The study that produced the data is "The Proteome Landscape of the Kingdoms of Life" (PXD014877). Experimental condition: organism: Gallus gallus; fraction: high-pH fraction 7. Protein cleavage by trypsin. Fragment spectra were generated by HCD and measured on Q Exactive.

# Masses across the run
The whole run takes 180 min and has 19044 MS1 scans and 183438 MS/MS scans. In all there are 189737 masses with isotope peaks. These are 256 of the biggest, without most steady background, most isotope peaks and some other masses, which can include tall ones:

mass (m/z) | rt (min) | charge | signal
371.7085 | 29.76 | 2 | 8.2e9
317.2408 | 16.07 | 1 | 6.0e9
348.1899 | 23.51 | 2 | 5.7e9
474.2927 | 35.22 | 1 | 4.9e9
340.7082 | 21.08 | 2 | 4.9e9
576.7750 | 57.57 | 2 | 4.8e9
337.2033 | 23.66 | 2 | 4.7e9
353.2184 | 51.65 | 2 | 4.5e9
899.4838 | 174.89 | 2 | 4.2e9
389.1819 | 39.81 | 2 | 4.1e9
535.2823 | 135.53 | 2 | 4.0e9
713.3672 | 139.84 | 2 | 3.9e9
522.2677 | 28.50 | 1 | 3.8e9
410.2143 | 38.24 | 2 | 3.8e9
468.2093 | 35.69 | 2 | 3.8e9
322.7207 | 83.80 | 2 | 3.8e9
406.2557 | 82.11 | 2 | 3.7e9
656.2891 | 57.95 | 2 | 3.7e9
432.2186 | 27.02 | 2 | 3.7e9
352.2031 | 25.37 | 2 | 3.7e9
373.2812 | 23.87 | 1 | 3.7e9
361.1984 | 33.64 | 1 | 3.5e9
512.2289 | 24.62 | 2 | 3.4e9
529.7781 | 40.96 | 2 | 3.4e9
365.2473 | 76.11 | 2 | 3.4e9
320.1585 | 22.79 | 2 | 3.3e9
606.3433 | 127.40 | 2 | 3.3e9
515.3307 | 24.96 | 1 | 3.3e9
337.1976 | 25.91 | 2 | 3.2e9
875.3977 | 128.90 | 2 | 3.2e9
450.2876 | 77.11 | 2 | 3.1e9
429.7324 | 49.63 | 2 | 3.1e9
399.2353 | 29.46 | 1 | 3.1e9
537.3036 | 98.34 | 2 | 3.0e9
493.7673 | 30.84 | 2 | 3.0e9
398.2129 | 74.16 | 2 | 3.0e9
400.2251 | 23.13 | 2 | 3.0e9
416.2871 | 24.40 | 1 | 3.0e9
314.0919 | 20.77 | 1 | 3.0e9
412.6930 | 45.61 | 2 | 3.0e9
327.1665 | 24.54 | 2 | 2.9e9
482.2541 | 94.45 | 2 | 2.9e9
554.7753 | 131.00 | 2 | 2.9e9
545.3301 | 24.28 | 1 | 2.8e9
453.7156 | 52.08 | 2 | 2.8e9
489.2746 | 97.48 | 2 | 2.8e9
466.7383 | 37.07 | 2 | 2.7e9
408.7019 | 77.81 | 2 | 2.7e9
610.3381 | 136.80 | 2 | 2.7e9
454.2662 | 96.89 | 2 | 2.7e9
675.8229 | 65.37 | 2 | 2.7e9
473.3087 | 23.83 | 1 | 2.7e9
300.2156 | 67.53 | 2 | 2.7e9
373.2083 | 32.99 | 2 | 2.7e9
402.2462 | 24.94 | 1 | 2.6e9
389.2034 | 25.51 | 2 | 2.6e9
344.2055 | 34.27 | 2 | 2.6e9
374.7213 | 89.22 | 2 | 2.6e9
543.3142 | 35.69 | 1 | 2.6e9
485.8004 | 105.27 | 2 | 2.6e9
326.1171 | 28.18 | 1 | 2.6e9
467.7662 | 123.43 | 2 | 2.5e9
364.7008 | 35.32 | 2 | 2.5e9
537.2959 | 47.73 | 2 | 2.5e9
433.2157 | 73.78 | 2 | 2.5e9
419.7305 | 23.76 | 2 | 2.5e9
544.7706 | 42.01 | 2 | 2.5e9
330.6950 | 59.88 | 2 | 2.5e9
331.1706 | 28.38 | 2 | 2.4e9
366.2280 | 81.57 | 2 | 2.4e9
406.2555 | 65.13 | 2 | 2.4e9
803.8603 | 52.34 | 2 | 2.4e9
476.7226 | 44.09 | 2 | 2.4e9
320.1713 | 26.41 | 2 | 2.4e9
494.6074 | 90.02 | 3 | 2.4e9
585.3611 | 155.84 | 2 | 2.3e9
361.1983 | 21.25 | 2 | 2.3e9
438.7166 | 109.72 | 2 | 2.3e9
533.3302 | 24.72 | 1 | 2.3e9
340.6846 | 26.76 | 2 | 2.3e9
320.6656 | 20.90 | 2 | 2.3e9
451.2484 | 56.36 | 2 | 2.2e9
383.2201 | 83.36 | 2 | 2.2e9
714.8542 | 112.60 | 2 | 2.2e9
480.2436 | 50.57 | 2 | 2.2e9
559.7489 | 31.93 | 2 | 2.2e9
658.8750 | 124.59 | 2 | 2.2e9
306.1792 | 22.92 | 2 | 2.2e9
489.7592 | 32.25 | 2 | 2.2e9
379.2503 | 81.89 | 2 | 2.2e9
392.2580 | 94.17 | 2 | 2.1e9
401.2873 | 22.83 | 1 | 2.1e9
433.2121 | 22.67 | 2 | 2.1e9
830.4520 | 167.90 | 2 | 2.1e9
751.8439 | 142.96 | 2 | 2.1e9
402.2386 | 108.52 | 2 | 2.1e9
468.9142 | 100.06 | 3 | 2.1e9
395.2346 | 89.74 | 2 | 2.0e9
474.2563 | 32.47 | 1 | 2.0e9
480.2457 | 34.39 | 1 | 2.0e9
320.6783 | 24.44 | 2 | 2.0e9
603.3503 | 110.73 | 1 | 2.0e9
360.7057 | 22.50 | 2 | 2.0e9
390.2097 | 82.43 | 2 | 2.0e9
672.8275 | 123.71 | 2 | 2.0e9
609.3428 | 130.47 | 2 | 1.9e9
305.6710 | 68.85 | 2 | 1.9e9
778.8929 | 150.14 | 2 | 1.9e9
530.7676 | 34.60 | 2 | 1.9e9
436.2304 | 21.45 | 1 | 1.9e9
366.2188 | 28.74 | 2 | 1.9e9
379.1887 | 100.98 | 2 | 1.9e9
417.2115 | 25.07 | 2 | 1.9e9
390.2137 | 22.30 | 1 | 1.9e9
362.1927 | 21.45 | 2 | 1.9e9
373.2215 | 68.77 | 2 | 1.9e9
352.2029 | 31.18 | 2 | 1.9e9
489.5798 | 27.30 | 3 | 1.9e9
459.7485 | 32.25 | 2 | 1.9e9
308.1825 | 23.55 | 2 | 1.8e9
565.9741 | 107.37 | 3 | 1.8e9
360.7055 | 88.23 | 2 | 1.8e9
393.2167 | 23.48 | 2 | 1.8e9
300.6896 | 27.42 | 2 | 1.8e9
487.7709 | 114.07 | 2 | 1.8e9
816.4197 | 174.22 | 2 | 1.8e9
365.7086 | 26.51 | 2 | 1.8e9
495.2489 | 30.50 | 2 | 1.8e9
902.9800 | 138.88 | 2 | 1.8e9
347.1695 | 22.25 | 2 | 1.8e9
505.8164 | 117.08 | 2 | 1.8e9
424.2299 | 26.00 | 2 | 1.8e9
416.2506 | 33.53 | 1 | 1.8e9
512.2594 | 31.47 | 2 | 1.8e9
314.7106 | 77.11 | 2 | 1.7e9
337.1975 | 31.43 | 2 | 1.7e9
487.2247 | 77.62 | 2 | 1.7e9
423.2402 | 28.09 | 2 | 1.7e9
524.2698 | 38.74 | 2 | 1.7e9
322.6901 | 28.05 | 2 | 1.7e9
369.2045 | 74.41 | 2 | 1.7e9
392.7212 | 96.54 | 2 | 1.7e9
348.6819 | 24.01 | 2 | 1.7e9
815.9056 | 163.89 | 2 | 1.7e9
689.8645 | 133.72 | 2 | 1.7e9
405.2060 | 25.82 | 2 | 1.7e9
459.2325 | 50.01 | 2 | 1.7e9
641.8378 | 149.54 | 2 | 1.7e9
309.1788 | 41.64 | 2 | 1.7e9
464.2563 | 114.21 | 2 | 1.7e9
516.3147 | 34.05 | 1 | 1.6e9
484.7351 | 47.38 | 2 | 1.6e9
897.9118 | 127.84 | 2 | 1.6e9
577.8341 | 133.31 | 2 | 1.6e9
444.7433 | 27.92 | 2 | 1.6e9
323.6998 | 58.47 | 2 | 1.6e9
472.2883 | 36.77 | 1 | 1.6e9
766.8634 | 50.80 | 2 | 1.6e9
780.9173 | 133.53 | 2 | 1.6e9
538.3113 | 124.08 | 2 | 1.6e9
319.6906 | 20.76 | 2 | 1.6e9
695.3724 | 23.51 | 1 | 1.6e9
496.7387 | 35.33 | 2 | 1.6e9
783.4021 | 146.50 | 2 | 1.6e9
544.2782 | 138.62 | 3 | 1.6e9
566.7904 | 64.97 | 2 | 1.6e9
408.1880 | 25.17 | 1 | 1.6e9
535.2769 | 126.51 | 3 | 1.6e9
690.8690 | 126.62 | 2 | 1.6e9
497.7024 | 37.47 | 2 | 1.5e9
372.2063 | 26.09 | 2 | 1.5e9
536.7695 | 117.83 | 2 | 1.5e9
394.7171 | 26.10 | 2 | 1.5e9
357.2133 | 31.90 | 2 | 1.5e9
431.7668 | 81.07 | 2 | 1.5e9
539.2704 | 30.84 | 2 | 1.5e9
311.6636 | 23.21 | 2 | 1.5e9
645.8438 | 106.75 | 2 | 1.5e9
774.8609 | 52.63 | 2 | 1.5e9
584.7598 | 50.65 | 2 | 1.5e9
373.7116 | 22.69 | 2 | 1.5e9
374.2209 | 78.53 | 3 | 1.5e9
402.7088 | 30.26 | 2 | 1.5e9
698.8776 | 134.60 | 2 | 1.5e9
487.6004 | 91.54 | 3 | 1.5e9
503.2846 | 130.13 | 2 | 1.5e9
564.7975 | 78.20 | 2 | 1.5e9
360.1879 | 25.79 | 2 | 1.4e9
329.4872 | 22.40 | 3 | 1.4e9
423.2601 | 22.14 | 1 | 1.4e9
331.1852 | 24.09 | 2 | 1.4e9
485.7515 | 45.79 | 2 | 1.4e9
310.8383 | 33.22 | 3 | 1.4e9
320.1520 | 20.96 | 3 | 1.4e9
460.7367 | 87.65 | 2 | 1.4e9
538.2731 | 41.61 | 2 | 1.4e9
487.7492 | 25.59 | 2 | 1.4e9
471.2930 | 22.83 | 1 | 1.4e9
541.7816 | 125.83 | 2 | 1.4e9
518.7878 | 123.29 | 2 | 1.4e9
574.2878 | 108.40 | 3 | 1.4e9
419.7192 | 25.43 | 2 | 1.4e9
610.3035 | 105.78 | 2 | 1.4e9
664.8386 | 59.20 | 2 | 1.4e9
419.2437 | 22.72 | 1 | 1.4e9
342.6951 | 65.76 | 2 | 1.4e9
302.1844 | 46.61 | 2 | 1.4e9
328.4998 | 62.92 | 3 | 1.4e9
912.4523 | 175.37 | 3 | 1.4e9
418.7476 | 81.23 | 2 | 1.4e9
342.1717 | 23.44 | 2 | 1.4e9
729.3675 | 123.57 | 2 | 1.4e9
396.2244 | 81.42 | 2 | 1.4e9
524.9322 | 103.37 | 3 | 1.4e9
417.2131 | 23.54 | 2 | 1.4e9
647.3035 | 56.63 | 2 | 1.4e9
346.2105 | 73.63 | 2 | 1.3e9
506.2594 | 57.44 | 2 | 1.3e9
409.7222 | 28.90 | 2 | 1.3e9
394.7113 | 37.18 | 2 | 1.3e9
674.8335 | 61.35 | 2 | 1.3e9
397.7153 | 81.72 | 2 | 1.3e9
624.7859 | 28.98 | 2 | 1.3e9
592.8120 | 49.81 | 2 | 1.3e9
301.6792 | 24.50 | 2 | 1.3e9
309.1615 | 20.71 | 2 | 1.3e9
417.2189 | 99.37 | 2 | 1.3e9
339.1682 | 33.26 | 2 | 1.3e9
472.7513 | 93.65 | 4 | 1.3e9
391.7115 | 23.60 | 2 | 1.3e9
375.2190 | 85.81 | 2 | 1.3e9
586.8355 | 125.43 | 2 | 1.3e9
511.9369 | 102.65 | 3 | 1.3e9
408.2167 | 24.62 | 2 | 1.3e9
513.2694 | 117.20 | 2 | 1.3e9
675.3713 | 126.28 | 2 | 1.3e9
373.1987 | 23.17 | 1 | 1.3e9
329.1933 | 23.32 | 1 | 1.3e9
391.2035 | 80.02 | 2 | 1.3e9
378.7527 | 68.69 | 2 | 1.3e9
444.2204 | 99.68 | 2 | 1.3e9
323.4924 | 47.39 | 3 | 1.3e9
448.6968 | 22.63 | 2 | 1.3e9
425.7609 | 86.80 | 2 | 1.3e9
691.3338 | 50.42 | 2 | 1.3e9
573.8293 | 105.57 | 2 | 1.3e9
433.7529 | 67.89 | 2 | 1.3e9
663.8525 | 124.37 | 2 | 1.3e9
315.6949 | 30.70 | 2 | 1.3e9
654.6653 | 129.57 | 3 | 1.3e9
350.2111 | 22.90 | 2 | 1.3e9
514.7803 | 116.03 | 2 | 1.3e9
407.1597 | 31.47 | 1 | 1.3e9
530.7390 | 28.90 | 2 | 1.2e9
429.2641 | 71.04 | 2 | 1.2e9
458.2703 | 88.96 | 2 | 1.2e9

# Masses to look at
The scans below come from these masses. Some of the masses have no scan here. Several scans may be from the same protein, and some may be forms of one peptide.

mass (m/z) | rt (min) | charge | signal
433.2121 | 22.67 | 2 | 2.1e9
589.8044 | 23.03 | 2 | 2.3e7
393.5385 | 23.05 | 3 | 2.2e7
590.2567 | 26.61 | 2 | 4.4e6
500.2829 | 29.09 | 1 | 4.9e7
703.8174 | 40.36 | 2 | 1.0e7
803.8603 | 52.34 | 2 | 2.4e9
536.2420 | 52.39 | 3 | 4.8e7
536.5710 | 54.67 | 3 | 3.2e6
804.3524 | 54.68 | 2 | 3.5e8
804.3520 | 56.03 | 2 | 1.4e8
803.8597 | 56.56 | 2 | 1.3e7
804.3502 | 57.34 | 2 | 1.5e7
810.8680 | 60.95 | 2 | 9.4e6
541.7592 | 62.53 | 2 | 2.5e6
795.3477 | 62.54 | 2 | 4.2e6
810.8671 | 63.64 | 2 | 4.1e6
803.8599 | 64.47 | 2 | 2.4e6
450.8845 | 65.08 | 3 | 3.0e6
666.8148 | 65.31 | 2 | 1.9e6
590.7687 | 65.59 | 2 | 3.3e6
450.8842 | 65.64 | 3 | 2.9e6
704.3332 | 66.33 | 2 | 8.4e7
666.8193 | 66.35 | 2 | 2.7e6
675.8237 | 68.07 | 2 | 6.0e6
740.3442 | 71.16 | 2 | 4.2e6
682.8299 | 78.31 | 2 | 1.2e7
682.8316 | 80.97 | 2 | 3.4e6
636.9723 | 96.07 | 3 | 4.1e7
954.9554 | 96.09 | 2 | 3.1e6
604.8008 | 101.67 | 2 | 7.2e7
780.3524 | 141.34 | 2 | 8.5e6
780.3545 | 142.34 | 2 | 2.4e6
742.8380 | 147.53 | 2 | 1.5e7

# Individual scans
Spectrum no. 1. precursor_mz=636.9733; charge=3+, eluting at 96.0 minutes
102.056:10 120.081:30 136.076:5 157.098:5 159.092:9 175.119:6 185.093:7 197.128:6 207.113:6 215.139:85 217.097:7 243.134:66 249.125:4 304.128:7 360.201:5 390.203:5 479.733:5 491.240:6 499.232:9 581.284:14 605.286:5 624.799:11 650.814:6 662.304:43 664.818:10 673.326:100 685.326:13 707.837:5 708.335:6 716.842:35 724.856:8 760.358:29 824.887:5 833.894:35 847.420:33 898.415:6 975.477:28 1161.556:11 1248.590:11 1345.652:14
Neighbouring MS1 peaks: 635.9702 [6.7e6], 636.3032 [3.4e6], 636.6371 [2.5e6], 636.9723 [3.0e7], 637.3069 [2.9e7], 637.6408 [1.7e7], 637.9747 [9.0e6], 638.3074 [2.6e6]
Fragment ions:
175.119  y1
360.201  y3
491.240  y4
605.286  y5
662.304  y6
847.420  y7
975.477  y8
1161.556  y9
581.284  y9^2
1248.590  y10
624.799  y10^2
1345.652  y11
673.326  y11^2
716.842  y12^2
760.358  y13^2
833.894  y14^2
898.415  y15^2
243.134  b2
390.203  b3
479.733  y8-NH3^2
664.818  y11-NH3^2
707.837  y12-H2O^2
708.335  y12-NH3^2
824.887  y14-H2O^2
215.139  a2
157.098  int(SP-CO)
185.093  int(SP)
499.232  int(PSWQ)
102.056  immonium E
120.081  immonium F
159.092  immonium W
First choice: LEFSSPSWQK[Carbamidomethyl]GNMNAR
Confidence: fairly confident

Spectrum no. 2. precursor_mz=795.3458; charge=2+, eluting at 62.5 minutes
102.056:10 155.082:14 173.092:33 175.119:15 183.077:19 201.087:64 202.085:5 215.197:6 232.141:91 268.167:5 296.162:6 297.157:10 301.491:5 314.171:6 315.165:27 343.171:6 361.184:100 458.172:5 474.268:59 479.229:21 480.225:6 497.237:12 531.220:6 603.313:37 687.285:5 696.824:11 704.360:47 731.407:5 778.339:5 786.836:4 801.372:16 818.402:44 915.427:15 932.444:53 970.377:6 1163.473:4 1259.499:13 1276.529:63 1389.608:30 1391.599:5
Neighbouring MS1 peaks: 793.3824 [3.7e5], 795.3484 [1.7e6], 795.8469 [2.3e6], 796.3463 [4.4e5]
Fragment ions:
175.119  y1
232.141  y2
361.184  y3
474.268  y4
603.313  y5
704.360  y6
818.402  y7
915.427  y8
1276.529  y11
1389.608  y12
201.087  b2
314.171  b3
343.171  y3-H2O
801.372  y7-NH3
1259.499  y11-NH3
183.077  b2-H2O
296.162  b3-H2O
497.237  b5-H2O
102.056  a1
173.092  a2
786.836  parent-NH3^2
297.157  int(LNS-H2O)
315.165  int(LNS)
First choice: EALNSC[Carbamidomethyl]N[Ammonia-loss]NTEIEGR
Confidence: doubtful
Other contenders: EALN[Ammonia-loss]SC[Carbamidomethyl]NNTEIEGR (doubtful); EALNSC[Carbamidomethyl]NN[Ammonia-loss]TEIEGR (doubtful)
The doubt is over which residue is modified.

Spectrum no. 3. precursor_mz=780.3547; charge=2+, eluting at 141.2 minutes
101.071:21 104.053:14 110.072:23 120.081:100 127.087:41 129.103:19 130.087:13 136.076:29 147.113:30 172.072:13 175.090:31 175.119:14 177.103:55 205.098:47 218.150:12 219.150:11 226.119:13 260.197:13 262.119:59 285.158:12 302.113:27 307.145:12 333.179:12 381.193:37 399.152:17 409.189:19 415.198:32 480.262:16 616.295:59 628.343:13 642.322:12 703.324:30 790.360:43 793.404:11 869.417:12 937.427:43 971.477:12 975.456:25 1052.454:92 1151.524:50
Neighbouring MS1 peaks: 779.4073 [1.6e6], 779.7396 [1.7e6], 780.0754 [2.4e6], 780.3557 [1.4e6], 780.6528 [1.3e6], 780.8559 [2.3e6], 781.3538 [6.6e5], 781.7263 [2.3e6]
Fragment ions:
147.113  y1
218.150  y2
333.179  y3
616.295  y5
703.324  y6
790.360  y7
937.427  y8
1052.454  y9
1151.524  y10
205.098  b2
262.119  b3
409.189  b4
129.103  y1-H2O
130.087  y1-NH3
177.103  a2
381.193  a4
399.152  int(PE[Carbamidomethyl]D)
120.081  immonium F
First choice: GFGFVDFSSPE[Carbamidomethyl]DAK
Confidence: leaning

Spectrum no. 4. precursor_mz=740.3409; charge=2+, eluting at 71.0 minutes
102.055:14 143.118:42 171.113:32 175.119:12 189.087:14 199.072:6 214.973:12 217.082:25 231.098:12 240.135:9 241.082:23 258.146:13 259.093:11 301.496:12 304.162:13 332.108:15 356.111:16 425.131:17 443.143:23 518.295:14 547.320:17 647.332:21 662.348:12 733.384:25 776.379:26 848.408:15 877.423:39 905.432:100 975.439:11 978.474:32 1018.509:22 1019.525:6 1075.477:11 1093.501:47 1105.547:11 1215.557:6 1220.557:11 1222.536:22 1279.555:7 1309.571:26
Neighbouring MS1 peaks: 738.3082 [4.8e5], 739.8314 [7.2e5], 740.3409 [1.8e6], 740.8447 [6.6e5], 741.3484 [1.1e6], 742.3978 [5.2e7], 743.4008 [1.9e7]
Fragment ions:
304.162  y2
518.295  y4
647.332  y5
776.379  y6
877.423  y7
978.474  y8
1093.501  y9
1222.536  y10
1309.571  y11
171.113  b2
258.146  b3
1075.477  y9-H2O
240.135  b3-H2O
143.118  a2
189.087  int(SE-CO)
199.072  int(SE-H2O)
217.082  int(SE)
231.098  int(TE)
241.082  int(EE-H2O)
259.093  int(EE)
332.108  int(SED)
102.055  immonium E
First choice: GLSEDTTEETLRE
Confidence: confident

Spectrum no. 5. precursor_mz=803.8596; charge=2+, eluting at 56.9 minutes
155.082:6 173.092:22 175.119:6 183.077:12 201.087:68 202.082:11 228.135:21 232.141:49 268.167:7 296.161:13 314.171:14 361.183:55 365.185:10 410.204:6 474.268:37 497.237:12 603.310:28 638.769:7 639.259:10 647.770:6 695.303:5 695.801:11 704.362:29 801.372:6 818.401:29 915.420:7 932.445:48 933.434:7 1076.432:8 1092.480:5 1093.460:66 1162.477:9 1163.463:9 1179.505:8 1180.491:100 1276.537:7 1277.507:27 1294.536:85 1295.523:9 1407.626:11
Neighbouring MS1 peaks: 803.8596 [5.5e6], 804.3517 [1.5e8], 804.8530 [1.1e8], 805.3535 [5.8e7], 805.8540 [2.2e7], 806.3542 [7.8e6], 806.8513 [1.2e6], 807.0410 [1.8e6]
Fragment ions:
175.119  y1
232.141  y2
361.183  y3
474.268  y4
603.310  y5
704.362  y6
818.401  y7
932.445  y8
1092.480  y9
1179.505  y10
201.087  b2
314.171  b3
801.372  y7-NH3
915.420  y8-NH3
1162.477  y10-NH3
638.769  y11-NH3^2
695.303  y12-NH3^2
183.077  b2-H2O
296.161  b3-H2O
410.204  b4-H2O
497.237  b5-H2O
173.092  a2
202.082  int(NS)
228.135  int(LN)
First choice: EALNSC[Carbamidomethyl]NNTEIEGR
Confidence: confident

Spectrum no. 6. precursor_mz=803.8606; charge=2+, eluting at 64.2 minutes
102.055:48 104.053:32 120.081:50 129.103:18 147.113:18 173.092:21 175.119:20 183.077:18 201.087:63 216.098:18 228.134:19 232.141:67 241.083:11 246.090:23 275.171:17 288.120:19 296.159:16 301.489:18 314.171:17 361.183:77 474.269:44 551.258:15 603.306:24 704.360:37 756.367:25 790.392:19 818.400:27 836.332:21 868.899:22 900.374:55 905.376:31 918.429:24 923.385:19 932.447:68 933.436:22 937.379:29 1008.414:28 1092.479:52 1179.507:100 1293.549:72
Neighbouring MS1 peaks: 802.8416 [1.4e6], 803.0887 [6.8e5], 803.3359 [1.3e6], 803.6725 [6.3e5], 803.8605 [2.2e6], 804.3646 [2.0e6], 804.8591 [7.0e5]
Same precursor as scan 5, but 7 min later. The peaks in common include that scan's y3, y4, y5, y6, y7, y8, y9 and y10.
Fragment ions:
175.119  y1
232.141  y2
361.183  y3
474.269  y4
603.306  y5
704.360  y6
818.400  y7
932.447  y8
1092.479  y9
1179.507  y10
1293.549  y11
201.087  b2
314.171  b3
183.077  b2-H2O
296.159  b3-H2O
102.055  a1
173.092  a2
216.098  int(NT)
228.134  int(LN)
First choice: EALNSC[Carbamidomethyl]NNTEIEGR
Confidence: confident

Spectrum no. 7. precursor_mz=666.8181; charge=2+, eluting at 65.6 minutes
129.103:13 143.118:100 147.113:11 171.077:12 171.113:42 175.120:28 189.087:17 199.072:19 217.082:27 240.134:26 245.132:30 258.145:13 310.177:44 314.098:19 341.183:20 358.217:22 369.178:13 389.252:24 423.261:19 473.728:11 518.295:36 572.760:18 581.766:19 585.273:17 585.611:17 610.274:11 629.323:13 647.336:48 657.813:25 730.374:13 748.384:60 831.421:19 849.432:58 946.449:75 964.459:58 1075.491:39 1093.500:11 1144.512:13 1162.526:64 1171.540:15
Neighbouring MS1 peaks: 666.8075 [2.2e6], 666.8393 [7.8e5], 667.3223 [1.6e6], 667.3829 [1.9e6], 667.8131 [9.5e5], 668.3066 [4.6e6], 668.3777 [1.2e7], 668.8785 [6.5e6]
Against scan 4, the neutral mass is about 147.05 Da lighter. Shared peaks include scan 4's b2 and b3. Shifted by that mass: that scan's y9 to 946.449 (y8 here), y10 to 1075.491 (y9 here), y11 to 1162.526 (y10 here).
Fragment ions:
175.120  y1
389.252  y3
518.295  y4
647.336  y5
748.384  y6
849.432  y7
946.449  y8
473.728  y8^2
1075.491  y9
1162.526  y10
581.766  y10^2
171.113  b2
258.145  b3
629.323  y5-H2O
730.374  y6-H2O
831.421  y7-H2O
1144.512  y10-H2O
572.760  y10-H2O^2
240.134  b3-H2O
369.178  b4-H2O
143.118  a2
657.813  parent-H2O^2
171.077  int(D[Dehydrated]T-CO)
189.087  int(SE-CO)
199.072  int(D[Dehydrated]T)
217.082  int(SE)
314.098  int(SED[Dehydrated])
First choice: GLSED[Dehydrated]TTEETLR
Confidence: leaning
Other contenders: GLSE[Dehydrated]DTTEETLR (doubtful)
The doubt is over which residue is modified.

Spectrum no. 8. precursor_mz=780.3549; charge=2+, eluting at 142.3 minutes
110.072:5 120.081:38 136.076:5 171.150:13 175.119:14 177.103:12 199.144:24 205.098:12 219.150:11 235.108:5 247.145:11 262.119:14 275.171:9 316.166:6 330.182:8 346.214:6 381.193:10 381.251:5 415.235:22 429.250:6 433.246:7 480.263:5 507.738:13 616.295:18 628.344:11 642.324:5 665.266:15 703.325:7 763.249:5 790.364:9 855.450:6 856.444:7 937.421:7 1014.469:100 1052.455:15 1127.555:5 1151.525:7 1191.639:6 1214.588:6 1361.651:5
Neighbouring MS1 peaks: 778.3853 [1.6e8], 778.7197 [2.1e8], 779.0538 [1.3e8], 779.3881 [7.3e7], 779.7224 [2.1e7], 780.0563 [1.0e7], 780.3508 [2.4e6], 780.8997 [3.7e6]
Fragment ions:
275.171  y2
616.295  y5
703.325  y6
790.364  y7
937.421  y8
1052.455  y9
1151.525  y10
205.098  b2
262.119  b3
177.103  a2
120.081  immonium F
First choice: GFGFVDFSSPEDAK[Carbamidomethyl]
Confidence: leaning
Other contenders: GFGFVDFSSPE[Carbamidomethyl]DAK (doubtful)
The doubt is over which residue is modified.

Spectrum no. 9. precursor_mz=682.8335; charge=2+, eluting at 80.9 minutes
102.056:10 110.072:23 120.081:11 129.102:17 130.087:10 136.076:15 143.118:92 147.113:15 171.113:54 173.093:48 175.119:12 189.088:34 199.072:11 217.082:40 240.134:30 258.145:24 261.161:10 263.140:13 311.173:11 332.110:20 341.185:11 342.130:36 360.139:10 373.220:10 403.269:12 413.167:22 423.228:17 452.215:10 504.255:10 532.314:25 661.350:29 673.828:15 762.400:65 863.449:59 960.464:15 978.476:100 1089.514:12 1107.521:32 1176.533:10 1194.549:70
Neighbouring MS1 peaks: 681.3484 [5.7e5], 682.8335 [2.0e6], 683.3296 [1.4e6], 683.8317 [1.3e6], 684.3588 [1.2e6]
Against scan 4, this peptide measures about 115.01 Da lighter. Recurring here: that scan's b2 and b3. Moved by the same mass: that scan's y5 to 532.314 (y4 here), y6 to 661.350 (y5 here), y7 to 762.400 (y6 here), y8 to 863.449 (y7 here), y9 to 978.476 (y8 here).
Fragment ions:
175.119  y1
532.314  y4
661.350  y5
762.400  y6
863.449  y7
978.476  y8
1107.521  y9
1194.549  y10
171.113  b2
258.145  b3
960.464  y8-H2O
1089.514  y9-H2O
1176.533  y10-H2O
240.134  b3-H2O
143.118  a2
673.828  parent-H2O^2
189.088  int(SE-CO)
199.072  int(SE-H2O)
217.082  int(SE)
332.110  int(SED)
102.056  immonium E
First choice: GLSEDTTEE[Methyl]TLR
Confidence: leaning

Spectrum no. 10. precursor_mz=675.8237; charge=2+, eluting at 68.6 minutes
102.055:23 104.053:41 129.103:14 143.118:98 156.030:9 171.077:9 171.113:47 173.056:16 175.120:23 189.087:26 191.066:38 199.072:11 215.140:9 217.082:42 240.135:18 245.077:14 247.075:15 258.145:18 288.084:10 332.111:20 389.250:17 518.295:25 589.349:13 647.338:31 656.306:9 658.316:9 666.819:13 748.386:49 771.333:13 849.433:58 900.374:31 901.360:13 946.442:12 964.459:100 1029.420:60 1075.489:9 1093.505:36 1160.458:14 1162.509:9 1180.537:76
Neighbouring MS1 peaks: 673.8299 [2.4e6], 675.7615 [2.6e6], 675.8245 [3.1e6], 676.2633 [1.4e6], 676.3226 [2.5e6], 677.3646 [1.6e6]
Relative to scan 4, this peptide measures about 129.03 Da lighter. Recurring here: that scan's b2 and b3. Moved by the same mass: scan 4's y4 to 389.250 (y3 here), y5 to 518.295 (y4 here), y6 to 647.338 (y5 here), y7 to 748.386 (y6 here), y8 to 849.433 (y7 here).
Fragment ions:
175.120  y1
389.250  y3
518.295  y4
647.338  y5
748.386  y6
849.433  y7
964.459  y8
1093.505  y9
1180.537  y10
171.113  b2
258.145  b3
946.442  y8-H2O
1075.489  y9-H2O
240.135  b3-H2O
143.118  a2
666.819  parent-H2O^2
189.087  int(SE-CO)
199.072  int(SE-H2O)
215.140  int(TL)
217.082  int(SE)
245.077  int(ED)
332.111  int(SED)
102.055  immonium E
First choice: GLSEDTTEETLR
Confidence: confident

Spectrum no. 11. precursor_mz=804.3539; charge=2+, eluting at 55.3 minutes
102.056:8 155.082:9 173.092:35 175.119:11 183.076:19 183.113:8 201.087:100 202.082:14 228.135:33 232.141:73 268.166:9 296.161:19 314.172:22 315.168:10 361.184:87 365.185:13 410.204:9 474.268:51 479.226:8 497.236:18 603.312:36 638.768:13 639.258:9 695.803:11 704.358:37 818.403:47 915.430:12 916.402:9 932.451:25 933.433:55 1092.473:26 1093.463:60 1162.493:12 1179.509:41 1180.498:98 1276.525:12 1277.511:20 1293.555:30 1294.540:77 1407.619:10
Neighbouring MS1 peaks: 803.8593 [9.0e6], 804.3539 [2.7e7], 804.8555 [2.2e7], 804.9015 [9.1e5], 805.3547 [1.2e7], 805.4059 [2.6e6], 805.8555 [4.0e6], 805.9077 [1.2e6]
Compared with scan 6, this peptide measures about 0.99 Da heavier. Recurring here: scan 6's b3, y1, y2, y3, y4, y5, y6 and y7. Shifted by that mass: that scan's y8 to 933.433, y9 to 1093.463, y10 to 1180.498, y11 to 1294.540.
Fragment ions:
175.119  y1
232.141  y2
361.184  y3
474.268  y4
603.312  y5
704.358  y6
818.403  y7
933.433  y8
1093.463  y9
1180.498  y10
1294.540  y11
1407.619  y12
201.087  b2
314.172  b3
916.402  y8-NH3
1276.525  y11-H2O
1277.511  y11-NH3
638.768  y11-H2O^2
639.258  y11-NH3^2
695.803  y12-NH3^2
183.076  b2-H2O
296.161  b3-H2O
410.204  b4-H2O
497.236  b5-H2O
102.056  a1
173.092  a2
202.082  int(NS)
228.135  int(LN)
315.168  int(LNS)
First choice: EALNSC[Carbamidomethyl]N[Deamidated]NTEIEGR
Confidence: confident

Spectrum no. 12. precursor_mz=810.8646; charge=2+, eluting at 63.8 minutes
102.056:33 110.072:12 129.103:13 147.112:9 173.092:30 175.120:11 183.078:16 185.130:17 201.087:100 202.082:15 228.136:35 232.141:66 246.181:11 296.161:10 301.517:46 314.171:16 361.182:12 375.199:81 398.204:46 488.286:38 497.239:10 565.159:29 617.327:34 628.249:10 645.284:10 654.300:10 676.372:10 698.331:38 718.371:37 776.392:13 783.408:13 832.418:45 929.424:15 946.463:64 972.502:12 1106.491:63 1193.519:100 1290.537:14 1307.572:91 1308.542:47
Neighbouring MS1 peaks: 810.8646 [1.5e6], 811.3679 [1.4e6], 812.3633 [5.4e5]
Relative to scan 6, the neutral mass is about 14.01 Da heavier. Recurring here: scan 6's b2, b3, y1 and y2. Shifted by that mass: scan 6's y3 to 375.199, y4 to 488.286, y5 to 617.327, y6 to 718.371, y7 to 832.418.
Fragment ions:
175.120  y1
232.141  y2
375.199  y3
488.286  y4
617.327  y5
718.371  y6
832.418  y7
946.463  y8
1106.491  y9
1193.519  y10
1307.572  y11
201.087  b2
314.171  b3
929.424  y8-NH3
1290.537  y11-NH3
645.284  y11-H2O^2
183.078  b2-H2O
296.161  b3-H2O
497.239  b5-H2O
102.056  a1
173.092  a2
185.130  int(AL)
202.082  int(NS)
228.136  int(LN)
First choice: EALNSC[Carbamidomethyl]NNTEIE[Methyl]GR
Confidence: fairly confident

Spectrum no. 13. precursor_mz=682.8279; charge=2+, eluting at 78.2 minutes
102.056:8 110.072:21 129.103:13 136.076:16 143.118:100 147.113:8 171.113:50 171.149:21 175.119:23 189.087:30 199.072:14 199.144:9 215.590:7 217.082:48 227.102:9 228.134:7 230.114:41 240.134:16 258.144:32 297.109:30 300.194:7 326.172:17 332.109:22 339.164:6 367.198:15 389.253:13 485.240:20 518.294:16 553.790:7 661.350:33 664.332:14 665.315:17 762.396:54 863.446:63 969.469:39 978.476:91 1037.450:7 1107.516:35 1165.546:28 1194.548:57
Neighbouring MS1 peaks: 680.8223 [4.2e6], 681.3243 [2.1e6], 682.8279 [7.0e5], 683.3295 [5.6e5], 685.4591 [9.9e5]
Relative to scan 10, this peptide measures about 14.01 Da heavier. Recurring here: that scan's b2, b3, y1, y3 and y4. Moved by the same mass: scan 10's y5 to 661.350, y6 to 762.396, y7 to 863.446, y8 to 978.476, y9 to 1107.516.
Fragment ions:
175.119  y1
389.253  y3
518.294  y4
661.350  y5
762.396  y6
863.446  y7
978.476  y8
1107.516  y9
1194.548  y10
171.113  b2
258.144  b3
240.134  b3-H2O
143.118  a2
189.087  int(SE-CO)
199.072  int(SE-H2O)
217.082  int(SE)
332.109  int(SED)
102.056  immonium E
First choice: GLSEDTTE[Methyl]ETLR
Confidence: fairly confident

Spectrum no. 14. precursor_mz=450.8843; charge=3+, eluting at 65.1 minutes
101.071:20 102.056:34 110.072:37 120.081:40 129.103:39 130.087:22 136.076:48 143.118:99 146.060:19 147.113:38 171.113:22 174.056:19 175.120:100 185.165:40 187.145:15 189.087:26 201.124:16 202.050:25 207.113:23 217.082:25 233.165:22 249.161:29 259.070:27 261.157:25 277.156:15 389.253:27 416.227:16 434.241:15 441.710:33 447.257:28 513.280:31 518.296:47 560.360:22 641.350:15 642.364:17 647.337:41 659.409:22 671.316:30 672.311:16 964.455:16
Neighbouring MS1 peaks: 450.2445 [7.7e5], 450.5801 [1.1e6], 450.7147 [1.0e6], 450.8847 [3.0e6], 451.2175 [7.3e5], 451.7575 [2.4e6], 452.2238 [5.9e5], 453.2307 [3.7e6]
Same neutral mass as scan 10, in a different charge state, but 3 min earlier. Recurring here: that scan's b2, y1, y3, y4, y5 and y8.
Fragment ions:
175.120  y1
389.253  y3
518.296  y4
647.337  y5
964.455  y8
171.113  b2
143.118  a2
102.056  immonium E
First choice: GLSEDTTEETLR
Confidence: confident

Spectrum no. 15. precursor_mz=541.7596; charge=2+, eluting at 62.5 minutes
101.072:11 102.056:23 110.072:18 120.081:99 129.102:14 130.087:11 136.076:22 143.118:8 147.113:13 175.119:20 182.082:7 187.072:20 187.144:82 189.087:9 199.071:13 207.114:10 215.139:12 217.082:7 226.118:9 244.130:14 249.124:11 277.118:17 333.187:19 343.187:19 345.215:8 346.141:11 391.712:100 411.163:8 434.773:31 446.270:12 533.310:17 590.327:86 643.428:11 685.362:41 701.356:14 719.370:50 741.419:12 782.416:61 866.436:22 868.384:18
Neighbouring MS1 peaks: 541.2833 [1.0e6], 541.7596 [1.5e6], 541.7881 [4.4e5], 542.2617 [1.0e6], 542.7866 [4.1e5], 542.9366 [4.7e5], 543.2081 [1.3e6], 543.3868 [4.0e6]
Fragment ions:
175.119  y1
333.187  y3
446.270  y4
533.310  y5
590.327  y6
719.370  y7
866.436  y8
217.082  b2
701.356  y7-H2O
199.071  b2-H2O
346.141  b3-H2O
102.056  a1
189.087  a2
187.072  int(EG)
249.124  int(FE-CO)
277.118  int(FE)
120.081  immonium F
First choice: ESFEGSISAR
Confidence: confident

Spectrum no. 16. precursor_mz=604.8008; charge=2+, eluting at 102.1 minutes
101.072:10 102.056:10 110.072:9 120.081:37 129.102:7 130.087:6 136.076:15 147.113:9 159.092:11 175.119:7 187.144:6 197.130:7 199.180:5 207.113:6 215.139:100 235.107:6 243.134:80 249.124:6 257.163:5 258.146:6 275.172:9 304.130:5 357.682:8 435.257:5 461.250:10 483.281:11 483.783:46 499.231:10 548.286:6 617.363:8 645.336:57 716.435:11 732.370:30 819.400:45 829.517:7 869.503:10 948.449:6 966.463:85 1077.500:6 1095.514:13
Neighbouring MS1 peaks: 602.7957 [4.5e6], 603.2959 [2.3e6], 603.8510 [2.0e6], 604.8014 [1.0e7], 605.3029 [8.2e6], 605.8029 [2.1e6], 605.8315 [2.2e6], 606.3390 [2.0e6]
Against scan 1, this peptide measures about 700.31 Da lighter. The peaks in common include that scan's b2. Shifted by that mass: that scan's y7 to 147.113 (y1 here), y8 to 275.172 (y2 here), y9 to 461.250 (y3 here), y10 to 548.286 (y4 here), y11 to 645.336 (y5 here).
Fragment ions:
147.113  y1
275.172  y2
461.250  y3
548.286  y4
645.336  y5
732.370  y6
819.400  y7
966.463  y8
1095.514  y9
243.134  b2
129.102  y1-H2O
130.087  y1-NH3
257.163  y2-H2O
258.146  y2-NH3
357.682  y6-H2O^2
1077.500  y9-H2O
215.139  a2
207.113  int(FS-CO)
235.107  int(FS)
499.231  int(PSWQ)
101.072  immonium Q
102.056  immonium E
120.081  immonium F
159.092  immonium W
First choice: LEFSSPSWQK
Confidence: confident

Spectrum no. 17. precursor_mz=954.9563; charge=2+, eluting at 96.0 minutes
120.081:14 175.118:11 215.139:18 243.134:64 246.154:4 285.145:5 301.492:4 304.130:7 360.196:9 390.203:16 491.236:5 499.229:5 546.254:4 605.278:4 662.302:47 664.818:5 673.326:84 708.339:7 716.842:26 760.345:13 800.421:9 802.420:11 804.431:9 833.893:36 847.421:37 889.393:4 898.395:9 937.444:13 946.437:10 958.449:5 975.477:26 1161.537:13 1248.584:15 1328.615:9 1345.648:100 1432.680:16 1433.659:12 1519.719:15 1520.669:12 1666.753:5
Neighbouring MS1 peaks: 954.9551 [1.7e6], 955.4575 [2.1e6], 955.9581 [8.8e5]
Same neutral mass as scan 1, at another charge and at about the same time. The peaks in common include that scan's y9, y10, y11, y11^2, y12^2, y13^2, y14^2 and y15^2.
Fragment ions:
175.118  y1
246.154  y2
360.196  y3
491.236  y4
605.278  y5
662.302  y6
847.421  y7
975.477  y8
1161.537  y9
1248.584  y10
1345.648  y11
673.326  y11^2
1432.680  y12
716.842  y12^2
1519.719  y13
760.345  y13^2
1666.753  y14
833.893  y14^2
898.395  y15^2
243.134  b2
390.203  b3
958.449  y8-NH3
1328.615  y11-NH3
664.818  y11-NH3^2
708.339  y12-NH3^2
889.393  y15-H2O^2
546.254  b5-H2O
215.139  a2
946.437  parent-NH3^2
499.229  int(PSWQ)
120.081  immonium F
First choice: LEFSSPSWQK[Carbamidomethyl]GNMNAR
Confidence: fairly confident

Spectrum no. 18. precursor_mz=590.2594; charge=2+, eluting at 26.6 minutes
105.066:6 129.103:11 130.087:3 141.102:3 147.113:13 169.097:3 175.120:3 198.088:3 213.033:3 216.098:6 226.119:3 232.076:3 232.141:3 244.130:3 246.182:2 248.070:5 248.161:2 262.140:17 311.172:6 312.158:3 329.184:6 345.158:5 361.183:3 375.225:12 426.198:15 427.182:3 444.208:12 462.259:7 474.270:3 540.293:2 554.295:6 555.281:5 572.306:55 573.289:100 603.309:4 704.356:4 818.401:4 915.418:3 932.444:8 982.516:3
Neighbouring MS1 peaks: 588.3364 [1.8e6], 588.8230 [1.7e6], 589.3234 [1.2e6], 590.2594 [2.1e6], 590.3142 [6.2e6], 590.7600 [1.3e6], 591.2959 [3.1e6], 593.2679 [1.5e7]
Against scan 5, this peptide measures about 427.20 Da lighter. The peaks in common include scan 5's y1, y2, y3, y4, y5, y6, y7 and y8.
Fragment ions:
175.120  y1
232.141  y2
361.183  y3
474.270  y4
603.309  y5
704.356  y6
818.401  y7
932.444  y8
248.070  b2
915.418  y8-NH3
First choice: SC[Carbamidomethyl]NNTEIEGR
Confidence: fairly confident

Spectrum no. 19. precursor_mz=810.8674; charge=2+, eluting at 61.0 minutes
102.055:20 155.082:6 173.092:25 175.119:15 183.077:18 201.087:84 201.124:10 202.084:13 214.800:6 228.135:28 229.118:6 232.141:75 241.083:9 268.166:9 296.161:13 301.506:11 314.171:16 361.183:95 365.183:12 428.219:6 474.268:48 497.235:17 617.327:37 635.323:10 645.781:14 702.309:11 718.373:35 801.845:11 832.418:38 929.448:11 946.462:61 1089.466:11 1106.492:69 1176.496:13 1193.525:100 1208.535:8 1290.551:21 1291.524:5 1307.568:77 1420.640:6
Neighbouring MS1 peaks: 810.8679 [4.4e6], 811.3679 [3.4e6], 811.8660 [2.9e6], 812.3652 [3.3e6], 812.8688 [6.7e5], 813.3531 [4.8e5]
The same precursor as scan 12, but 3 min earlier. A modification may sit on another residue here, which would move the fragments between the two sites. The peaks in common include that scan's y2, y5, y6, y7, y8, y9, y10 and y11.
Fragment ions:
175.119  y1
232.141  y2
361.183  y3
474.268  y4
617.327  y5
718.373  y6
832.418  y7
946.462  y8
1106.492  y9
1193.525  y10
1307.568  y11
1420.640  y12
201.087  b2
314.171  b3
428.219  b4
1089.466  y9-NH3
1176.496  y10-NH3
1290.551  y11-NH3
702.309  y12-NH3^2
183.077  b2-H2O
296.161  b3-H2O
497.235  b5-H2O
102.055  a1
173.092  a2
202.084  int(NS)
228.135  int(LN)
First choice: EALNSC[Carbamidomethyl]NNTE[Methyl]IEGR
Confidence: fairly confident

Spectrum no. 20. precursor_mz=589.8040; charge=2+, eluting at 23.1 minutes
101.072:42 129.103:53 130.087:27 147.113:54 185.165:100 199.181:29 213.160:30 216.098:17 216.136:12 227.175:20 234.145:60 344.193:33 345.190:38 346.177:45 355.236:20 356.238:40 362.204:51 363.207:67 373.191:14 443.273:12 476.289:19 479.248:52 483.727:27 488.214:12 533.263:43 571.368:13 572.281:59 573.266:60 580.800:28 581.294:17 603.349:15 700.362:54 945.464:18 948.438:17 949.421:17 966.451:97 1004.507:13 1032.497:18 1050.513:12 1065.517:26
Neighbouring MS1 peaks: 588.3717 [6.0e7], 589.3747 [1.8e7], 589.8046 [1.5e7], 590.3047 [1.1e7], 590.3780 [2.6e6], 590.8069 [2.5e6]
Fragment ions:
147.113  y1
234.145  y2
479.248  y5
966.451  y9
483.727  y9^2
1065.517  y10
533.263  y10^2
213.160  b2
700.362  b6
945.464  b9
1032.497  b10
129.103  y1-H2O
130.087  y1-NH3
216.136  y2-H2O
948.438  y9-H2O
949.421  y9-NH3
185.165  a2
1004.507  a10
580.800  parent-H2O^2
581.294  parent-NH3^2
488.214  int(TDRD)
First choice: IVTDRDTGSSK
Confidence: confident

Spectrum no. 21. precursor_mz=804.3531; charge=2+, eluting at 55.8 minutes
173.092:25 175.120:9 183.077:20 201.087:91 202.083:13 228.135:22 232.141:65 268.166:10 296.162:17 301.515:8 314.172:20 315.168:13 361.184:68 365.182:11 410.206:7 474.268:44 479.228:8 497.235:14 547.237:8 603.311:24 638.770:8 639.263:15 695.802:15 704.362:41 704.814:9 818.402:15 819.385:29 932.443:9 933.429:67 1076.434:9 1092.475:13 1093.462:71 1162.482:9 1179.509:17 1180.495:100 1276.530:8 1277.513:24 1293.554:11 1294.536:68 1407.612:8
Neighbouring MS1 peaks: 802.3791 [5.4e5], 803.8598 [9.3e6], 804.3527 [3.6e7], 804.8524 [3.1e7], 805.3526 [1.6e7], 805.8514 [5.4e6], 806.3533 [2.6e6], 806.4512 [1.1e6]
Same precursor as scan 11. A modification may sit on another residue here, which would move the fragments between the two sites. The peaks in common include scan 11's y4, y5, y6, y8, y9, y10, y11 and y12.
Fragment ions:
175.120  y1
232.141  y2
361.184  y3
474.268  y4
603.311  y5
704.362  y6
819.385  y7
933.429  y8
1093.462  y9
547.237  y9^2
1180.495  y10
1294.536  y11
1407.612  y12
201.087  b2
314.172  b3
1076.434  y9-NH3
1162.482  y10-H2O
1276.530  y11-H2O
1277.513  y11-NH3
638.770  y11-H2O^2
639.263  y11-NH3^2
695.802  y12-NH3^2
183.077  b2-H2O
296.162  b3-H2O
410.206  b4-H2O
497.235  b5-H2O
173.092  a2
202.083  int(NS)
228.135  int(LN)
315.168  int(LNS)
First choice: EALNSC[Carbamidomethyl]NN[Deamidated]TEIEGR
Confidence: leaning
Other contenders: EALNSC[Carbamidomethyl]N[Deamidated]NTEIEGR (doubtful)
The doubt is over which residue is modified.

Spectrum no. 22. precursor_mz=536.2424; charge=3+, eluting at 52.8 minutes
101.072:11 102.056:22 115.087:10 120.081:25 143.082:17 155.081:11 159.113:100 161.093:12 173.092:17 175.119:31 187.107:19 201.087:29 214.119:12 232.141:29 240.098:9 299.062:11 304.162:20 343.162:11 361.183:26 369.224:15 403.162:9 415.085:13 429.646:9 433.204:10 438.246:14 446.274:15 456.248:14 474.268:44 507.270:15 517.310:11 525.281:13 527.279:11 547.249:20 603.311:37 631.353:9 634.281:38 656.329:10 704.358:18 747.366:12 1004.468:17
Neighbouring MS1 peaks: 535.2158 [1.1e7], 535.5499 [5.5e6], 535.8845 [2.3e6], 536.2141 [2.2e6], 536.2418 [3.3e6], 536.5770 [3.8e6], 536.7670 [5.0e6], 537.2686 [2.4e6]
Same neutral mass as scan 5, at another charge, but 4 min earlier. The peaks in common include scan 5's b2, y1, y2, y3, y4, y5 and y6.
Fragment ions:
175.119  y1
232.141  y2
361.183  y3
474.268  y4
603.311  y5
704.358  y6
201.087  b2
102.056  a1
173.092  a2
First choice: EALNSC[Carbamidomethyl]NNTEIEGR
Confidence: confident

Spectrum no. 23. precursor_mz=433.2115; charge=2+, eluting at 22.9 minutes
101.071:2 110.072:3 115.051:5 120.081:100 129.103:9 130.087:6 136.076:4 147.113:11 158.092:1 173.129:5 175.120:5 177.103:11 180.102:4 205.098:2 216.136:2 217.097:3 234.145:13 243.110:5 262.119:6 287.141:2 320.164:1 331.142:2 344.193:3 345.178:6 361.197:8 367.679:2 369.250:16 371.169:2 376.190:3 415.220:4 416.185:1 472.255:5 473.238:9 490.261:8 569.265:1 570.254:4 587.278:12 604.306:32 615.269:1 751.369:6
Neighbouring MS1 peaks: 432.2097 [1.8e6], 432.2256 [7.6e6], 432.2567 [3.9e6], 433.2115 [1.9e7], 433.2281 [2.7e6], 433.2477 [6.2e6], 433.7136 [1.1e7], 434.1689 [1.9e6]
Fragment ions:
147.113  y1
234.145  y2
490.261  y4
604.306  y5
751.369  y6
376.190  y6^2
115.051  b2
262.119  b3
129.103  y1-H2O
130.087  y1-NH3
216.136  y2-H2O
344.193  y3-H2O
345.178  y3-NH3
472.255  y4-H2O
473.238  y4-NH3
587.278  y5-NH3
367.679  y6-NH3^2
177.103  int(GF-CO)
205.098  int(GF)
243.110  int(NQ)
371.169  int(NQQ)
101.071  immonium Q
120.081  immonium F
First choice: GGFNQQSK
Confidence: leaning

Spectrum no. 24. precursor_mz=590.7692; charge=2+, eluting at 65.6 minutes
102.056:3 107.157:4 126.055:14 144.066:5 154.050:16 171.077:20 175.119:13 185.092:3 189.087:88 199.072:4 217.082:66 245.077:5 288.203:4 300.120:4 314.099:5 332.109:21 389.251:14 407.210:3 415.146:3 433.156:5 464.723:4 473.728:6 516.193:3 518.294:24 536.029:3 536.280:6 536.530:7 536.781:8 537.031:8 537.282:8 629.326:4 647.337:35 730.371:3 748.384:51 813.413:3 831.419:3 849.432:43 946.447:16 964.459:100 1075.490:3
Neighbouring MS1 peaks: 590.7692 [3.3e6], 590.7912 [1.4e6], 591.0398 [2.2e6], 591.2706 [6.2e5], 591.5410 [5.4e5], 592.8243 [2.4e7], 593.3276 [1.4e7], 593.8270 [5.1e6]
Against scan 14, the neutral mass is about 170.11 Da lighter. Recurring here: scan 14's y1, y3, y4, y5 and y8.
Fragment ions:
175.119  y1
288.203  y2
389.251  y3
518.294  y4
647.337  y5
748.384  y6
849.432  y7
964.459  y8
217.082  b2
332.109  b3
433.156  b4
629.326  y5-H2O
730.371  y6-H2O
831.419  y7-H2O
946.447  y8-H2O
473.728  y8-H2O^2
1075.490  y9-H2O
199.072  b2-H2O
314.099  b3-H2O
415.146  b4-H2O
516.193  b5-H2O
189.087  a2
245.077  int(ED)
102.056  immonium E
First choice: SEDTTEETLR
Confidence: confident

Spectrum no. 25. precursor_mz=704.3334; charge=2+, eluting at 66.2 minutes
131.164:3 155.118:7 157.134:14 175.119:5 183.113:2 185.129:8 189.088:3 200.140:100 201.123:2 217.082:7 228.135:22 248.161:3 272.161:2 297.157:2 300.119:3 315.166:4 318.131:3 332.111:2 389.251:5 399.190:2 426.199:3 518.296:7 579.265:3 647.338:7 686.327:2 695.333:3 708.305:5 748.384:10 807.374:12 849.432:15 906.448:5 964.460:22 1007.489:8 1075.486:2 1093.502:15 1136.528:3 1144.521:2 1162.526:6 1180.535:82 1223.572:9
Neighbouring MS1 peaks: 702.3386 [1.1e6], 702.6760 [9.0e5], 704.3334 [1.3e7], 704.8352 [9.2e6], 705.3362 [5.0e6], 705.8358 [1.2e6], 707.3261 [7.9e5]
Compared with scan 10, the neutral mass is about 57.02 Da heavier. The peaks in common include scan 10's y3, y4, y5, y6, y7, y8, y9 and y10. Shifted by that mass: that scan's b2 to 228.135, b3 to 315.166.
Fragment ions:
175.119  y1
389.251  y3
518.296  y4
647.338  y5
748.384  y6
849.432  y7
964.460  y8
1093.502  y9
1180.535  y10
228.135  b2
315.166  b3
1075.486  y9-H2O
1162.526  y10-H2O
297.157  b3-H2O
426.199  b4-H2O
200.140  a2
695.333  parent-H2O^2
183.113  int(LS-H2O)
189.088  int(SE-CO)
201.123  int(LS)
217.082  int(SE)
300.119  int(DTT-H2O)
318.131  int(DTT)
332.111  int(SED)
First choice: [Carbamidomethyl]-GLSEDTTEETLR
Confidence: tentative

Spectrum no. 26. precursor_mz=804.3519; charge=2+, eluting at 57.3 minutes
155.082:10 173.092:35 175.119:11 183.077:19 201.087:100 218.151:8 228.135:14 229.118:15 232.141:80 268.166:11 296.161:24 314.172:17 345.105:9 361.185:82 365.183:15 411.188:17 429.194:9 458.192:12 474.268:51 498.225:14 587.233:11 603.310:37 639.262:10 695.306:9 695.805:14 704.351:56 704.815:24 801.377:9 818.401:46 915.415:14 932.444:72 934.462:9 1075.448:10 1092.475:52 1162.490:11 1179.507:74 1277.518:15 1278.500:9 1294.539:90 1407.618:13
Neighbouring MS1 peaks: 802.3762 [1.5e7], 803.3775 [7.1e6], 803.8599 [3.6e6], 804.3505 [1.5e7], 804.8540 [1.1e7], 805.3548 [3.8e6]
The same precursor as scan 11, but 2 min later. A modification may sit on another residue here, which would move the fragments between the two sites. Shared peaks include scan 11's y1, y2, y3, y4, y5, y7, y11 and y12.
Fragment ions:
175.119  y1
232.141  y2
361.185  y3
474.268  y4
603.310  y5
818.401  y7
932.444  y8
1092.475  y9
1179.507  y10
1294.539  y11
1407.618  y12
201.087  b2
314.172  b3
429.194  b4
801.377  y7-NH3
915.415  y8-NH3
1075.448  y9-NH3
1162.490  y10-NH3
1277.518  y11-NH3
639.262  y11-NH3^2
695.306  y12-H2O^2
695.805  y12-NH3^2
183.077  b2-H2O
296.161  b3-H2O
411.188  b4-H2O
498.225  b5-H2O
173.092  a2
229.118  int(LN[Deamidated])
First choice: EALN[Deamidated]SC[Carbamidomethyl]NNTEIEGR
Confidence: confident

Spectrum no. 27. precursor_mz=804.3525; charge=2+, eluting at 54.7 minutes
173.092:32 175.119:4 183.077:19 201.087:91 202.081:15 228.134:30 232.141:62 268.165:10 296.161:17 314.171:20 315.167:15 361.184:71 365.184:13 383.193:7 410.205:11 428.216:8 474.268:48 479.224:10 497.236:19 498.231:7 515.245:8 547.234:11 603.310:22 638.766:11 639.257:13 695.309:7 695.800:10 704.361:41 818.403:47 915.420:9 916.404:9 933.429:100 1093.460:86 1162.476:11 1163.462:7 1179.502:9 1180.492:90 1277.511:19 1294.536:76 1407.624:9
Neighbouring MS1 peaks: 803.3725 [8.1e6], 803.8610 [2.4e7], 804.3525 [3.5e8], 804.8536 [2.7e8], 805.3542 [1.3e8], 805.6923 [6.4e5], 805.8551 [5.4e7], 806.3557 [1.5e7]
Same precursor as scan 26, but 3 min earlier. A modification may sit on another residue here, which would move the fragments between the two sites. Shared peaks include that scan's y1, y2, y3, y4, y5, y7, y11 and y12.
Fragment ions:
175.119  y1
232.141  y2
361.184  y3
474.268  y4
603.310  y5
704.361  y6
818.403  y7
933.429  y8
1093.460  y9
547.234  y9^2
1180.492  y10
1294.536  y11
1407.624  y12
201.087  b2
314.171  b3
428.216  b4
515.245  b5
915.420  y8-H2O
916.404  y8-NH3
1162.476  y10-H2O
1163.462  y10-NH3
1277.511  y11-NH3
638.766  y11-H2O^2
639.257  y11-NH3^2
695.309  y12-H2O^2
695.800  y12-NH3^2
183.077  b2-H2O
296.161  b3-H2O
410.205  b4-H2O
497.236  b5-H2O
173.092  a2
202.081  int(NS)
228.134  int(LN)
315.167  int(LNS)
First choice: EALNSC[Carbamidomethyl]N[Deamidated]NTEIEGR
Confidence: fairly confident

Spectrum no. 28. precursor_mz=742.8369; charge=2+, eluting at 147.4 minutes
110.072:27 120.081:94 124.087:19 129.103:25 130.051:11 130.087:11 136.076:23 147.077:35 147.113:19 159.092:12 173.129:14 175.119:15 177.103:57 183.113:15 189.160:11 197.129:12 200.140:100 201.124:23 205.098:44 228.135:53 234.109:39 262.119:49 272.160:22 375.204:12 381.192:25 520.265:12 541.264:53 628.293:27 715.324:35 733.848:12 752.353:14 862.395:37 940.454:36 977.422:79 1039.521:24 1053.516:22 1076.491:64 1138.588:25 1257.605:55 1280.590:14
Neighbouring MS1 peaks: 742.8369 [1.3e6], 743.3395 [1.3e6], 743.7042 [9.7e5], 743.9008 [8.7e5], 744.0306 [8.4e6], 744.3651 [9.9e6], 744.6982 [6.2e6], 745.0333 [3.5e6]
Fragment ions:
147.113  y1
541.264  y5
628.293  y6
715.324  y7
862.395  y8
977.422  y9
1076.491  y10
1280.590  y12
205.098  b2
262.119  b3
129.103  y1-H2O
130.087  y1-NH3
200.140  y2-H2O
201.124  y2-NH3
177.103  a2
120.081  immonium F
First choice: GFGFVDFSSPED[Dehydrated]AK
Confidence: tentative
Other contenders: GFGFVDFSSPE[Dehydrated]DAK (doubtful)
The doubt is over which residue is modified.

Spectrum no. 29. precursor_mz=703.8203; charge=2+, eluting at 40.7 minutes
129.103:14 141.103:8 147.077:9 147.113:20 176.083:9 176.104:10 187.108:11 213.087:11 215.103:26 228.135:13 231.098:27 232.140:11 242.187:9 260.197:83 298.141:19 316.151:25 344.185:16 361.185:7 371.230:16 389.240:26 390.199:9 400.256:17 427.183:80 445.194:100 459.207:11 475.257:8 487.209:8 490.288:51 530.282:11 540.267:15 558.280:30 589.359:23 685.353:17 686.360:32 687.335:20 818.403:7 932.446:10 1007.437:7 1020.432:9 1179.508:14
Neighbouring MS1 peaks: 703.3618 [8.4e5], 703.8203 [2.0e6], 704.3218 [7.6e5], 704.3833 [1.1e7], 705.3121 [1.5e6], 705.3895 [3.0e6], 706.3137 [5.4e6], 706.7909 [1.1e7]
Relative to scan 5, this peptide measures about 200.08 Da lighter. Shared peaks include scan 5's y2, y3, y7, y8 and y10.
Fragment ions:
232.140  y2
361.185  y3
818.403  y7
932.446  y8
1179.508  y10
228.135  b2
687.335  y6-NH3
298.141  b3-NH3
First choice: LNSC[Carbamidomethyl]NNTEIEGR
Confidence: fairly confident

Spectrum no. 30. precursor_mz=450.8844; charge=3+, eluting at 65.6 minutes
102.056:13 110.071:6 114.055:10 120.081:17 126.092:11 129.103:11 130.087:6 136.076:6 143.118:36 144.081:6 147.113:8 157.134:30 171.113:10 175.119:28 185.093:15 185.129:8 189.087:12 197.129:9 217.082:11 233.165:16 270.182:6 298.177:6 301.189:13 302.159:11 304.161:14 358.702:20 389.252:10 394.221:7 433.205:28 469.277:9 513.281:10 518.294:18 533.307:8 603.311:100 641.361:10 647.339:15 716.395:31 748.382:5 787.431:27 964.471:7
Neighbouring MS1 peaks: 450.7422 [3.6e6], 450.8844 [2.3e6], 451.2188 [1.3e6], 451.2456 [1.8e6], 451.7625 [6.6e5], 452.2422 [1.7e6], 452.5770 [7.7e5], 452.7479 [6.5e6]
The same precursor as scan 14. Shared peaks include scan 14's b2, y1, y3, y4, y5 and y8.
Fragment ions:
175.119  y1
389.252  y3
518.294  y4
647.339  y5
748.382  y6
964.471  y8
171.113  b2
143.118  a2
102.056  immonium E
First choice: GLSEDTTEETLR
Confidence: confident

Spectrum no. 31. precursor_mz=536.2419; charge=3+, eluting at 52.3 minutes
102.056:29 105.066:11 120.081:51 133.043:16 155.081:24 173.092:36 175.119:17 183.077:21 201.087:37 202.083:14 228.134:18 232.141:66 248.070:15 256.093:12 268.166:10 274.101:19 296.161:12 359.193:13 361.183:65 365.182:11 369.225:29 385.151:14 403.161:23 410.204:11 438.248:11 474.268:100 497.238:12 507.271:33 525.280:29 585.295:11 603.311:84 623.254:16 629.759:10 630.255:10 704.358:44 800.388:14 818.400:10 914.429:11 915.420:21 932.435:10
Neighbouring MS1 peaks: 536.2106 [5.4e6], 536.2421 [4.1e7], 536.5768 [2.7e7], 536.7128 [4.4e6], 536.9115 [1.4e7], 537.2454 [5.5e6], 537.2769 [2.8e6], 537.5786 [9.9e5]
The same neutral mass as scan 5, in a different charge state, but 5 min earlier. Shared peaks include that scan's y1, y2, y3, y4, y5, y6, y7 and y8.
Fragment ions:
175.119  y1
232.141  y2
361.183  y3
474.268  y4
603.311  y5
704.358  y6
818.400  y7
932.435  y8
201.087  b2
585.295  y5-H2O
800.388  y7-H2O
914.429  y8-H2O
915.420  y8-NH3
183.077  b2-H2O
296.161  b3-H2O
410.204  b4-H2O
497.238  b5-H2O
102.056  a1
173.092  a2
202.083  int(NS)
228.134  int(LN)
248.070  int(SC[Carbamidomethyl])
133.043  immonium C(cam)
First choice: EALNSC[Carbamidomethyl]NNTEIEGR
Confidence: confident

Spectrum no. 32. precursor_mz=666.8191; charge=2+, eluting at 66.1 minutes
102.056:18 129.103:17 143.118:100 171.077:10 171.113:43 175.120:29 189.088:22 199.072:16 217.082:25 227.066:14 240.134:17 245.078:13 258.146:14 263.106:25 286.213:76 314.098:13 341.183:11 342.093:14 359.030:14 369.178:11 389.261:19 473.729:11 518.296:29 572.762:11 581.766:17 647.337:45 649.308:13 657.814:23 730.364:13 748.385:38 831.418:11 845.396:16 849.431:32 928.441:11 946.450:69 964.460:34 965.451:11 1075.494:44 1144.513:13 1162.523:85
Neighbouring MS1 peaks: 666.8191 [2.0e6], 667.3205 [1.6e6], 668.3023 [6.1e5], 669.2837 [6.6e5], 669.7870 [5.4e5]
Compared with scan 14, this peptide measures about 18.01 Da lighter. Recurring here: scan 14's b2, y1, y4 and y5. Shifted by that mass: scan 14's y8 to 946.450.
Fragment ions:
175.120  y1
518.296  y4
647.337  y5
748.385  y6
849.431  y7
946.450  y8
473.729  y8^2
1075.494  y9
1162.523  y10
581.766  y10^2
171.113  b2
258.146  b3
831.418  y7-H2O
928.441  y8-H2O
1144.513  y10-H2O
572.762  y10-H2O^2
240.134  b3-H2O
369.178  b4-H2O
143.118  a2
657.814  parent-H2O^2
171.077  int(D[Dehydrated]T-CO)
189.088  int(SE-CO)
199.072  int(D[Dehydrated]T)
217.082  int(SE)
227.066  int(ED[Dehydrated])
314.098  int(SED[Dehydrated])
102.056  immonium E
First choice: GLSED[Dehydrated]TTEETLR
Confidence: fairly confident

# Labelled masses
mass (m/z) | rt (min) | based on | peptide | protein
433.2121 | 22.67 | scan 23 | GGFNQQSK (uncertain) | NCL, if the peptide is right
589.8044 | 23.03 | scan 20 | IVTDRDTGSSK | NCL
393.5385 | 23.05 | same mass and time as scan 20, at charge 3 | IVTDRDTGSSK | NCL
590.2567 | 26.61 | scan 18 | SC[Carbamidomethyl]NNTEIEGR | NCL
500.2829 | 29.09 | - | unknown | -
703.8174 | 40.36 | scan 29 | LNSC[Carbamidomethyl]NNTEIEGR | NCL
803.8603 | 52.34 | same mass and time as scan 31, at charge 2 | EALNSC[Carbamidomethyl]NNTEIEGR | NCL
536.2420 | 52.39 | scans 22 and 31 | EALNSC[Carbamidomethyl]NNTEIEGR | NCL
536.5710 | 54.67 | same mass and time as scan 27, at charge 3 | EALNSC[Carbamidomethyl]N[Deamidated]NTEIEGR | NCL
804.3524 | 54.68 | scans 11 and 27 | EALNSC[Carbamidomethyl]N[Deamidated]NTEIEGR | NCL
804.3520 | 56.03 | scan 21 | EALNSC[Carbamidomethyl]NN[Deamidated]TEIEGR (site uncertain) | NCL
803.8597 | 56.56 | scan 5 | EALNSC[Carbamidomethyl]NNTEIEGR | NCL
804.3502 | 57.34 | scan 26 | EALN[Deamidated]SC[Carbamidomethyl]NNTEIEGR | NCL
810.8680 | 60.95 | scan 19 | EALNSC[Carbamidomethyl]NNTE[Methyl]IEGR | NCL
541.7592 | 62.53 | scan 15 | ESFEGSISAR | NCL
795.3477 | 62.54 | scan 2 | EALNSC[Carbamidomethyl]N[Ammonia-loss]NTEIEGR (only a guess) | NCL, if the peptide is right
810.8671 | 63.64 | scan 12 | EALNSC[Carbamidomethyl]NNTEIE[Methyl]GR | NCL
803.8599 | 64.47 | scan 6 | EALNSC[Carbamidomethyl]NNTEIEGR | NCL
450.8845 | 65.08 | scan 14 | GLSEDTTEETLR | NCL
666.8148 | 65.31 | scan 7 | GLSED[Dehydrated]TTEETLR (site uncertain) | NCL
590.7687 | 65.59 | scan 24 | SEDTTEETLR | NCL
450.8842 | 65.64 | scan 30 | GLSEDTTEETLR | NCL
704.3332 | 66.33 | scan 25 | [Carbamidomethyl]-GLSEDTTEETLR (uncertain) | NCL, if the peptide is right
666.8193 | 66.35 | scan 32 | GLSED[Dehydrated]TTEETLR | NCL
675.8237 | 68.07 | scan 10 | GLSEDTTEETLR | NCL
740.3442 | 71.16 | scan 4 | GLSEDTTEETLRE | NCL
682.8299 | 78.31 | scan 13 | GLSEDTTE[Methyl]ETLR | NCL
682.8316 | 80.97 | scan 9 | GLSEDTTEE[Methyl]TLR (uncertain) | NCL, if the peptide is right
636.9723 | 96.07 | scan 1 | LEFSSPSWQK[Carbamidomethyl]GNMNAR | NCL
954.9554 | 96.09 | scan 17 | LEFSSPSWQK[Carbamidomethyl]GNMNAR | NCL
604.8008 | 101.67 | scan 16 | LEFSSPSWQK | NCL
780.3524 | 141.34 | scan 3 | GFGFVDFSSPE[Carbamidomethyl]DAK (uncertain) | NCL, if the peptide is right
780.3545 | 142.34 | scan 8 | GFGFVDFSSPEDAK[Carbamidomethyl] (uncertain) | NCL, if the peptide is right
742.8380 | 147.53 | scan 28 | GFGFVDFSSPED[Dehydrated]AK (only a guess) | NCL, if the peptide is right

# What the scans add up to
- Scans 1, 4, 5, 6, 7, 10, 11, 12, 13, 14, 15, 16, 17, 18, 19, 20, 21, 22, 24, 26, 27, 29, 30, 31 and 32: 10 peptides of Nucleolin (NCL, P15771). These scans cover residues 513-526, 530-545 and 559-591 of its 694 residues. Scans 2, 3, 8, 9, 23, 25 and 28 may belong here too.